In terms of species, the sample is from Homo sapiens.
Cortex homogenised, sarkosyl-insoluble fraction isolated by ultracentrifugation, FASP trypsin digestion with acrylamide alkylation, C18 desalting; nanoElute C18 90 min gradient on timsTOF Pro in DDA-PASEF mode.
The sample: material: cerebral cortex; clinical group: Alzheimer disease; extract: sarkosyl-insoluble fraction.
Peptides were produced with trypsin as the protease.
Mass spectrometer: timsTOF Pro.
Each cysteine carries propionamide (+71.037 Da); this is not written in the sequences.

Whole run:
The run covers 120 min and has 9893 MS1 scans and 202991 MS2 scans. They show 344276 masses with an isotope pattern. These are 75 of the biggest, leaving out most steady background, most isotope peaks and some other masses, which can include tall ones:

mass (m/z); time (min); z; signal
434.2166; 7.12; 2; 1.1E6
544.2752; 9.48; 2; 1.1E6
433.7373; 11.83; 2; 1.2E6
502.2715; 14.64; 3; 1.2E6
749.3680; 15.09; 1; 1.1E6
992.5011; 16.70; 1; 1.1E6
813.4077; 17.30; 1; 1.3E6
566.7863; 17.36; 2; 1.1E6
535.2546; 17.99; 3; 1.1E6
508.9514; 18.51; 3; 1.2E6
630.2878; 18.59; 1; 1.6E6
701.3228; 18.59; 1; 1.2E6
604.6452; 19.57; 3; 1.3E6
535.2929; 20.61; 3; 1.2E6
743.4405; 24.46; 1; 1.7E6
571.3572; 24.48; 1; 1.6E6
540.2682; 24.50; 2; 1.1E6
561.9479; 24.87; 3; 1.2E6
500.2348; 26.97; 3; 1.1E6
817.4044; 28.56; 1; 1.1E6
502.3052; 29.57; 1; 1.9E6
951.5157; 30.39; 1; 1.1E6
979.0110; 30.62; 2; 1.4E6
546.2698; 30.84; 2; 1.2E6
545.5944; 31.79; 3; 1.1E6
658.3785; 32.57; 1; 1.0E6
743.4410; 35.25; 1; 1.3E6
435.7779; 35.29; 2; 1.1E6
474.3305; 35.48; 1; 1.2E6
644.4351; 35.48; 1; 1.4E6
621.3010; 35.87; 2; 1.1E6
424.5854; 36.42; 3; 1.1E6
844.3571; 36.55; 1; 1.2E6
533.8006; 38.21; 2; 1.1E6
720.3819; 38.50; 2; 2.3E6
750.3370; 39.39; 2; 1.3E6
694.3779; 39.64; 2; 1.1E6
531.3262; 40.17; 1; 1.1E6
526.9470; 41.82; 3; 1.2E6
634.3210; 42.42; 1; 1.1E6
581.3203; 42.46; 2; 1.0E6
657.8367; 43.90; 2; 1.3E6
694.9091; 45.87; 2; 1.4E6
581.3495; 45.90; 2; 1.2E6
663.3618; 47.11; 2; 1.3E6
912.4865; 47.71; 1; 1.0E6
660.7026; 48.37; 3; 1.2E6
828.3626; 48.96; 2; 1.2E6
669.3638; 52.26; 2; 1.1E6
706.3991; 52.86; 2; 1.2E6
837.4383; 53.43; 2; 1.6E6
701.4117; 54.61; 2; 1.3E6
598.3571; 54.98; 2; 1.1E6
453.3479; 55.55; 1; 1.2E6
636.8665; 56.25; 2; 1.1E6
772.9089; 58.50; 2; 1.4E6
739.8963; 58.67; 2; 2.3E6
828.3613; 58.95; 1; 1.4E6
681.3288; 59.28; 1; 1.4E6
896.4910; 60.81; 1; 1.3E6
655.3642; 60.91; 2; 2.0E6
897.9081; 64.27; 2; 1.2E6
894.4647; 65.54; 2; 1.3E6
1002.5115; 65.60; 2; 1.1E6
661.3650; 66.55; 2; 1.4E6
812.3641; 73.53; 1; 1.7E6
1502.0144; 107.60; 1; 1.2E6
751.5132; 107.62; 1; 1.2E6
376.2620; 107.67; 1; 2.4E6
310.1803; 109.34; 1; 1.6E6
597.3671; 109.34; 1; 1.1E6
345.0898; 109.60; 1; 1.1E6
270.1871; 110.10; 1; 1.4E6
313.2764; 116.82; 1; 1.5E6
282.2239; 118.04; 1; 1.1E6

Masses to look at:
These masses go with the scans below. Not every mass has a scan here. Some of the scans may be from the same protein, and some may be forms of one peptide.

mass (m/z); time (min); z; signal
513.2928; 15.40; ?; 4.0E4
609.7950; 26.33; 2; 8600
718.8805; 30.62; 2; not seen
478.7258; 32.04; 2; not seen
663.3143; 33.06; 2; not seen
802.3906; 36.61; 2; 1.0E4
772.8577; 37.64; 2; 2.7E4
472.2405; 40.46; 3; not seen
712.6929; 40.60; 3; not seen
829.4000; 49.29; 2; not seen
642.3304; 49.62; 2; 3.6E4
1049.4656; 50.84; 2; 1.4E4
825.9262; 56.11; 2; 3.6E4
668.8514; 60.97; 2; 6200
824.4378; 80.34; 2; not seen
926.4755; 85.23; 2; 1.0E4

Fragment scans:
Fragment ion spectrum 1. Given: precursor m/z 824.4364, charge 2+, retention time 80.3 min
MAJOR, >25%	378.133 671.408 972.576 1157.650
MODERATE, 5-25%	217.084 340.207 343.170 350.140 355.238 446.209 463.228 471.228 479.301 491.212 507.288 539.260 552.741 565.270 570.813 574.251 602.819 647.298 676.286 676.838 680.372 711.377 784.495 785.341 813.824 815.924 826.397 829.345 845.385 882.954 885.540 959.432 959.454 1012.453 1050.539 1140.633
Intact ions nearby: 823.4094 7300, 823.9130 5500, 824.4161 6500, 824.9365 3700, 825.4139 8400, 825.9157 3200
Candidate sequences:
1) N[Deamidated]DFIGQSTIPLNSLK (high)
Protein: 1-phosphatidylinositol 4,5-bisphosphate phosphodiesterase delta-1 (PLCD1, P51178)
Matched peaks: a3 (350.140), b3 (378.133), b4 (491.212), y11-NH3(2+) (570.813), y6 (671.408), b6 (676.286), y7 (784.495), p-NH3(2+) (815.924), y8 (885.540), b9-H2O (959.454), y9 (972.576), y11-NH3 (1140.633), y11 (1157.650)

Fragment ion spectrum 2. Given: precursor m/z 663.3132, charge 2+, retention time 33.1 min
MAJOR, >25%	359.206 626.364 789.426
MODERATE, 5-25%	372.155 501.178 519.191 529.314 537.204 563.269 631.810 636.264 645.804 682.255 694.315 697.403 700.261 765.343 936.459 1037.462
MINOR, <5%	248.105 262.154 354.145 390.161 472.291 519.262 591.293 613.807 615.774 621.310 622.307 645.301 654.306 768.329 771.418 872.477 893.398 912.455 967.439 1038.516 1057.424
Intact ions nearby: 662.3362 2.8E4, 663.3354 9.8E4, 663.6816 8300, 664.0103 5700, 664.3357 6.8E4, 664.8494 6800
Candidate sequences:
1) SGGSTM[Oxidation]YPGLPSR (very high)
Protein: Actin-related protein 2 (ACTR2, P61160)
Matched peaks: y2 (262.154), y3 (359.206), b5-H2O (372.155), b5 (390.161), y4 (472.291), b6-H2O (519.191), y9(2+) (519.262), y5 (529.314), b6 (537.204), y11(2+) (591.293), y6 (626.364), b7-CH4SO (636.264), p-H2O(2+) (654.306), b7-H2O (682.255), b7 (700.261), y7-H2O (771.418), y7 (789.426), y8 (936.459), b10 (967.439)

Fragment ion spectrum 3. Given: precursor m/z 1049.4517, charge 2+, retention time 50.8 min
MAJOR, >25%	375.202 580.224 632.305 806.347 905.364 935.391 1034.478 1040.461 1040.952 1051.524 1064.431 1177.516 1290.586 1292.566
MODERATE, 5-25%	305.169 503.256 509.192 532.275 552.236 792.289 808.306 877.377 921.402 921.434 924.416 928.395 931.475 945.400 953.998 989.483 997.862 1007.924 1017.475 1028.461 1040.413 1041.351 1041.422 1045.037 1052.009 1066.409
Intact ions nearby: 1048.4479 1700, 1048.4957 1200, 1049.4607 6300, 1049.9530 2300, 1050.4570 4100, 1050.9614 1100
Candidate sequences:
1) YSEEANNLIEECEQAER (very high)
Protein: ERO1-like protein alpha (ERO1A, Q96HE7)
Matched peaks: y3 (375.202), y4 (503.256), b4 (509.192), b5 (580.224), y5 (632.305), y6 (806.347), b7 (808.306), b8 (921.402), y15(2+) (924.416), y7 (935.391), b9 (1034.478), p-H2O(2+) (1040.461), p-NH3(2+) (1040.952), y8 (1064.431), y9 (1177.516), y10 (1290.586), b11 (1292.566)

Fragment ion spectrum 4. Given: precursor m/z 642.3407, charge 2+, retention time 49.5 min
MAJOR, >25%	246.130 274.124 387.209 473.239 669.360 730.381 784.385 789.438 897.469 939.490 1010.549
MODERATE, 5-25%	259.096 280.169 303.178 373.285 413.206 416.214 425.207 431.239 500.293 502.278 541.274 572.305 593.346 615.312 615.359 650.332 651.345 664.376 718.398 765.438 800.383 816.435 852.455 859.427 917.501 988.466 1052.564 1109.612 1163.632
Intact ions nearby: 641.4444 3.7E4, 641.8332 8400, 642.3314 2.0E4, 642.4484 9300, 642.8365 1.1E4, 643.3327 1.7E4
Candidate sequences:
1) ETISSTATLGFR picked at isotope +1 (high)
Protein: Inositol-trisphosphate 3-kinase B (ITPKB, P27987)
Matched peaks: b4-H2O (413.206), y5 (593.346), y6 (664.376), y7 (765.438), y8 (852.455), y9 (939.490), y10 (1052.564)

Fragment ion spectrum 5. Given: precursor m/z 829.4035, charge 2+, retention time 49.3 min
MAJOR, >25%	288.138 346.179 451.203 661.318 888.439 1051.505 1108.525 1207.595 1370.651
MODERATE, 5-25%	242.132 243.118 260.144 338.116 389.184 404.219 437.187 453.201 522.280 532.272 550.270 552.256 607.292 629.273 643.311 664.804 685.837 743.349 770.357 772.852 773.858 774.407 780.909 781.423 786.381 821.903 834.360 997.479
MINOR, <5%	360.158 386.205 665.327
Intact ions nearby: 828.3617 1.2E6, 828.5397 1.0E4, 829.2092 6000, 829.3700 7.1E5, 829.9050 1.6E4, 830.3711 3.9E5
Candidate sequences:
1) LCYVGYNIEQEQK (very high)
Protein: Actin-related protein 2 (ACTR2, P61160)
Matched peaks: a2 (260.144), b2 (288.138), int CY (338.116), y3-H2O (386.205), y3 (404.219), int CYV (437.187), b3 (451.203), y4 (532.272), b4 (550.270), b5 (607.292), y5-H2O (643.311), y5 (661.318), y11(2+) (685.837), b6 (770.357), y12(2+) (772.852), y6 (774.407), y7 (888.439), b8 (997.479), y8 (1051.505), y9 (1108.525), y10 (1207.595), y11 (1370.651)

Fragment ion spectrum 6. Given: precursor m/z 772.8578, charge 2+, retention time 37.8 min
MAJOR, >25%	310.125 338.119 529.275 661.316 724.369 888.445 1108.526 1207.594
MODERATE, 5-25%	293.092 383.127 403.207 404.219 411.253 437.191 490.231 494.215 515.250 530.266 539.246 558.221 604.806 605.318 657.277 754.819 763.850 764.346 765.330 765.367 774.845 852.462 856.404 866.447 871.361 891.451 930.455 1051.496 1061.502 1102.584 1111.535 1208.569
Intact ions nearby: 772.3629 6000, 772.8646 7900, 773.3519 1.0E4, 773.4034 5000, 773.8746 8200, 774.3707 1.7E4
Relative to scan 5, this peptide measures about 113.09 Da lighter. Recurring here: that scan's y3, y5, y7, y8, y9 and y10. Moved by the same mass: scan 5's b3 to 338.119 (b2 here), b6 to 657.277 (b5 here).
Candidate sequences:
1) CYVGYNIEQEQK (very high)
Protein: Actin-related protein 2 (ACTR2, P61160)
Matched peaks: a2 (310.125), b2 (338.119), y3 (404.219), b3 (437.191), b4 (494.215), y4-NH3 (515.250), b5 (657.277), y5 (661.316), p-H2O(2+) (763.850), p-NH3(2+) (764.346), y7 (888.445), y8 (1051.496), y9 (1108.526), y10 (1207.594)

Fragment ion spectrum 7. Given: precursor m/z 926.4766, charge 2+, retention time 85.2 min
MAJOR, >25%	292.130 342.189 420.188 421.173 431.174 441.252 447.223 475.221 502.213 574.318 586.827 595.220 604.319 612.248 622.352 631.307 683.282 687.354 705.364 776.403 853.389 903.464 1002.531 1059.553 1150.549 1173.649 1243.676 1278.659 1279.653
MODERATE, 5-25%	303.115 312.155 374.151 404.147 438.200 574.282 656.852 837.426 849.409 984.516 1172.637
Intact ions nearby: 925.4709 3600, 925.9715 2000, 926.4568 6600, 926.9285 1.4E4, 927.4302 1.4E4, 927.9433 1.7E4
Candidate sequences:
1) [Gln->pyro-Glu]-QQTPIELSLPGTVMAQR (moderate)
Protein: Spermatogenesis- and oogenesis-specific basic helix-loop-helix-containing protein 2 (SOHLH2, Q9NX45), if the peptide is right
Matched peaks: b4-H2O (420.188), b4-NH3 (421.173), b4 (438.200), y11(2+) (586.827), y5 (604.319), y6-H2O (687.354), y6 (705.364), y10 (1059.553), y11 (1172.637), y11 iso1 (1173.649)

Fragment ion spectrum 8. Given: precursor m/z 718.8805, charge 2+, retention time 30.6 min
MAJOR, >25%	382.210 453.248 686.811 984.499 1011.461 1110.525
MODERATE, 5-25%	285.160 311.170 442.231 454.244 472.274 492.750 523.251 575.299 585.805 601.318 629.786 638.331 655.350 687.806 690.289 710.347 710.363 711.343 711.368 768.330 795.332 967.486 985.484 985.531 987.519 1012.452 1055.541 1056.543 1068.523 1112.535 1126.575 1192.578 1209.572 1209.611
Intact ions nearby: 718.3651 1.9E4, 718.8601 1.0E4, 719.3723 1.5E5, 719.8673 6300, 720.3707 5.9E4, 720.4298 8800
Candidate sequences:
1) KVVVCDNGTGFVK (high)
Protein: Actin-related protein 2 (ACTR2, P61160)
Matched peaks: p-NH3(2+) (710.363), y9 (1011.461), y10 (1110.525), y11-NH3 (1192.578), y11 (1209.611)

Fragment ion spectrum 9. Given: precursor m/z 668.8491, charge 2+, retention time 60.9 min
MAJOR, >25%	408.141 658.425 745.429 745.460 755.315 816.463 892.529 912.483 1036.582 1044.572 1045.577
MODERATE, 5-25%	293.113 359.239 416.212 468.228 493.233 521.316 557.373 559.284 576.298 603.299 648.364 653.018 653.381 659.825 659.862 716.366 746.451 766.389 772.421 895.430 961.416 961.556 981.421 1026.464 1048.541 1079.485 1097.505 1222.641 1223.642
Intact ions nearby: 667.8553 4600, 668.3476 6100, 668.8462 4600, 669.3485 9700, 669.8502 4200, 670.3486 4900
Candidate sequences:
1) YEDLAPCITLK (very high)
Protein: Tripeptidyl-peptidase 2 (TPP2, P29144)
Matched peaks: b2 (293.113), b3 (408.141), y5 (648.364), y6 (745.429), y7 (816.463), y9 (1044.572), y9 iso1 (1045.577)

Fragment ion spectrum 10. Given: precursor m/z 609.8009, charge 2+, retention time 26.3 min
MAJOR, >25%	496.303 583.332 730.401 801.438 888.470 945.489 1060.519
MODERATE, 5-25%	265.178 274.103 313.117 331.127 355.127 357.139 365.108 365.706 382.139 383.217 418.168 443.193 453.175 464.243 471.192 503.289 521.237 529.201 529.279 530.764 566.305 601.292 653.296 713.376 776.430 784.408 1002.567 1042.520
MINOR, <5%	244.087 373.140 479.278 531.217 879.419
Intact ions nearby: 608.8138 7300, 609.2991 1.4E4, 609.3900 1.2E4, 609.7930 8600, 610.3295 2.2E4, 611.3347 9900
Candidate sequences:
1) SADGSAFSLAHR (very high)
Protein: 1-phosphatidylinositol 4,5-bisphosphate phosphodiesterase delta-1 (PLCD1, P51178)
Matched peaks: b3 (274.103), b4-H2O (313.117), b4 (331.127), y6(2+) (365.706), y3 (383.217), y9-H2O(2+) (464.243), y4-NH3 (479.278), y4 (496.303), y10(2+) (530.764), y5-NH3 (566.305), y5 (583.332), p-NH3(2+) (601.292), y6-NH3 (713.376), y6 (730.401), y7-NH3 (784.408), y7 (801.438), y8 (888.470), y9 (945.489), y10-H2O (1042.520), y10 (1060.519)

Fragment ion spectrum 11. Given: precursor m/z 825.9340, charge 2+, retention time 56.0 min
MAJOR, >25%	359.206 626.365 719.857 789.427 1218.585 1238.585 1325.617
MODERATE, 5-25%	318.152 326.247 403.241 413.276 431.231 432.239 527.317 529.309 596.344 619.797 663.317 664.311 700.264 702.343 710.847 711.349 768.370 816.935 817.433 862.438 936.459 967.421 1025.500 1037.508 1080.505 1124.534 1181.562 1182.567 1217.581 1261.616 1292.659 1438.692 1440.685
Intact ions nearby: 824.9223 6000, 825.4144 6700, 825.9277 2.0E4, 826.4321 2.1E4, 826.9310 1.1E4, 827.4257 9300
Relative to scan 2, this peptide measures about 325.24 Da heavier. The peaks in common include scan 2's y3, y5, y6, y7 and y8. Shifted by that mass: that scan's b6 to 862.438 (b9 here), b7 to 1025.500 (b10 here), b10 to 1292.659 (b13 here).
Candidate sequences:
1) IVLSGGSTM[Oxidation]YPGLPSR (very high)
Protein: Actin-related protein 2 (ACTR2, P61160)
Matched peaks: b3 (326.247), y3 (359.206), b4 (413.276), int YPGL (431.231), b6 (527.317), y5 (529.309), b7-H2O (596.344), y12(2+) (619.797), y6 (626.365), y13(2+) (663.317), y14-H2O(2+) (710.847), y14-NH3(2+) (711.349), y14(2+) (719.857), y7 (789.427), p-H2O(2+) (816.935), p-H2O(2+) iso1 (817.433), b9 (862.438), y8 (936.459), b10 (1025.500), y9 (1037.508), y10 (1124.534), y11 (1181.562), y11 iso1 (1182.567), y12 (1238.585), y13-CH4SO (1261.616), b13 (1292.659), y13 (1325.617), y14 (1438.692)

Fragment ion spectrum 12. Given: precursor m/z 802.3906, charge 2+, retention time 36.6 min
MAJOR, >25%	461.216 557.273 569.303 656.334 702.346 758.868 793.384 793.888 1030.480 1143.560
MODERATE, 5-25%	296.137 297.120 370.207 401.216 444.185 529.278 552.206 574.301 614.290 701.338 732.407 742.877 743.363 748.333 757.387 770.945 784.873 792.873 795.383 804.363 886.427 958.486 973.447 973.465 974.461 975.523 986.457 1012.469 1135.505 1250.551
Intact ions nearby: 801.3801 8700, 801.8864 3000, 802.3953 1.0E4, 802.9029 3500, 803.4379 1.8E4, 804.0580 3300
Candidate sequences:
1) QGQFLGSETSPAPER (very high)
Protein: Inositol-trisphosphate 3-kinase B (ITPKB, P27987)
Matched peaks: b3-H2O (296.137), b3-NH3 (297.120), y3 (401.216), b4-NH3 (444.185), b4 (461.216), b5-NH3 (557.273), y5 (569.303), b5 (574.301), b6-NH3 (614.290), y6 (656.334), b7-NH3 (701.338), y7 (757.387), p-H2O(2+) (793.384), p-NH3(2+) (793.888), y8 (886.427), y9 (973.465), y10-H2O (1012.469), y10 (1030.480), y11 (1143.560)

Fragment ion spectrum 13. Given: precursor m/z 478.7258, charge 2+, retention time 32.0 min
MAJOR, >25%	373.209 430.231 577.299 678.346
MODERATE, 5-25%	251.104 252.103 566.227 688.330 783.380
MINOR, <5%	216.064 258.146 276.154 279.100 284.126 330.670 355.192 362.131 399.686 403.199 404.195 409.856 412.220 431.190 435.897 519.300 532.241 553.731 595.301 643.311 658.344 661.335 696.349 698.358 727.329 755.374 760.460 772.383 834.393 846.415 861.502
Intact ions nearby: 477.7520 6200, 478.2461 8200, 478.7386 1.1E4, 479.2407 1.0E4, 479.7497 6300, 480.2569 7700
Candidate sequences:
1) DYTFGPEK (very high)
Protein: Actin-related protein 2 (ACTR2, P61160)
Matched peaks: a2 (251.104), y2-H2O (258.146), y2 (276.154), b2 (279.100), int GPE (284.126), y6-H2O(2+) (330.670), b3-H2O (362.131), y3 (373.209), int TFGP (403.199), y4-H2O (412.220), y4 (430.231), int FGPE (431.190), b5-H2O (566.227), y5 (577.299), y6 (678.346)

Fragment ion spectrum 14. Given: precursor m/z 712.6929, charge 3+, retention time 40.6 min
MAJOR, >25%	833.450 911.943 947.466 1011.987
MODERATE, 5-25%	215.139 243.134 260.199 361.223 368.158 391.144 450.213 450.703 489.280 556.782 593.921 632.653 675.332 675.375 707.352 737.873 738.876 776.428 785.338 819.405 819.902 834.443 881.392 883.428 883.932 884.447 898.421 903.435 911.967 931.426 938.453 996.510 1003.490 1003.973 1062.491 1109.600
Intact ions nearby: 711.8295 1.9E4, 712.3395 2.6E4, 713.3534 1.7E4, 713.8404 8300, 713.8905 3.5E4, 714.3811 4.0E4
Candidate sequences:
1) IEAGQYNNHLYGTSVQSVR (very high)
Protein: Disks large homolog 1 (DLG1, Q12959)
Matched peaks: a2 (215.139), b2 (243.134), y3 (361.223), y4 (489.280), y6 (675.375), y13(2+) (737.873), y7 (776.428), y14(2+) (819.405), y14(2+) iso1 (819.902), y8 (833.450), y15(2+) (883.428), y15(2+) iso1 (883.932), y16-NH3(2+) (903.435), y16(2+) (911.943), y17-H2O(2+) (938.453), y17(2+) (947.466), y9 (996.510), y18(2+) (1011.987), y10 (1109.600)

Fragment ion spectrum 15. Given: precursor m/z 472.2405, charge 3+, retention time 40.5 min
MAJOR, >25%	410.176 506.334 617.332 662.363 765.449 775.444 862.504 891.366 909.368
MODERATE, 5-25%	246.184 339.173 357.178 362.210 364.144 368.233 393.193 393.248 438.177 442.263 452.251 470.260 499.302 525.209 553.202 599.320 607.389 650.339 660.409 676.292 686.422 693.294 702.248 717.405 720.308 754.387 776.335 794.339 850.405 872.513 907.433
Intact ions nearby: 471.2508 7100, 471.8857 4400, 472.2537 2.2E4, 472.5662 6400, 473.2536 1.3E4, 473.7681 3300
Candidate sequences:
1) N[Deamidated]GDQHPSATLFVK (very high)
Protein: 1-phosphatidylinositol 4,5-bisphosphate phosphodiesterase delta-1 (PLCD1, P51178)
Matched peaks: y2 (246.184), int PSAT (357.178), int TLF (362.210), y3 (393.248), int GDQH (438.177), int PSATL (470.260), y4 (506.334), a5 (525.209), b5 (553.202), y5 (607.389), int PSATLF (617.332), y12(2+) (650.339), y6-H2O (660.409), y7 (765.449), y8 (862.504), b9-H2O (891.366), b9 (909.368)

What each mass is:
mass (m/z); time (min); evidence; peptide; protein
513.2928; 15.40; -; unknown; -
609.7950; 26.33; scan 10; SADGSAFSLAHR; PLCD1
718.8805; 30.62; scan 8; KVVVCDNGTGFVK; ACTR2
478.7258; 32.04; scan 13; DYTFGPEK; ACTR2
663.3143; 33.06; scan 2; SGGSTM[Oxidation]YPGLPSR; ACTR2
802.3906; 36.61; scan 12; QGQFLGSETSPAPER; ITPKB
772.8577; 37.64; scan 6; CYVGYNIEQEQK; ACTR2
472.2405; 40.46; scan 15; N[Deamidated]GDQHPSATLFVK; PLCD1
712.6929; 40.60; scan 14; IEAGQYNNHLYGTSVQSVR; DLG1
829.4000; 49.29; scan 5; LCYVGYNIEQEQK; ACTR2
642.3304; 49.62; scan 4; ETISSTATLGFR picked at isotope +1; ITPKB
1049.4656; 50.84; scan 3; YSEEANNLIEECEQAER; ERO1A
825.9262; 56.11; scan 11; IVLSGGSTM[Oxidation]YPGLPSR; ACTR2
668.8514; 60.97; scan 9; YEDLAPCITLK; TPP2
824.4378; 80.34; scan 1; N[Deamidated]DFIGQSTIPLNSLK; PLCD1
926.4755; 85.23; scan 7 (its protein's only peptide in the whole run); [Gln->pyro-Glu]-QQTPIELSLPGTVMAQR (uncertain); SOHLH2, if the peptide is right (rests on one peptide)

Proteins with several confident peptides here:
- Scans 1, 10 and 15: 3 peptides of 1-phosphatidylinositol 4,5-bisphosphate phosphodiesterase delta-1 (PLCD1, P51178). These scans cover residues 281-292, 713-727 and 739-751 of its 756 residues.
- Scans 2, 5, 6, 8, 11 and 13: 6 peptides of Actin-related protein 2 (ACTR2, P61160). These scans cover residues 7-19, 90-97, 220-232 and 301-316 of its 394 residues.
- Scans 4 and 12: 2 peptides of Inositol-trisphosphate 3-kinase B (ITPKB, P27987). These scans cover residues 346-360 and 801-812 of its 946 residues.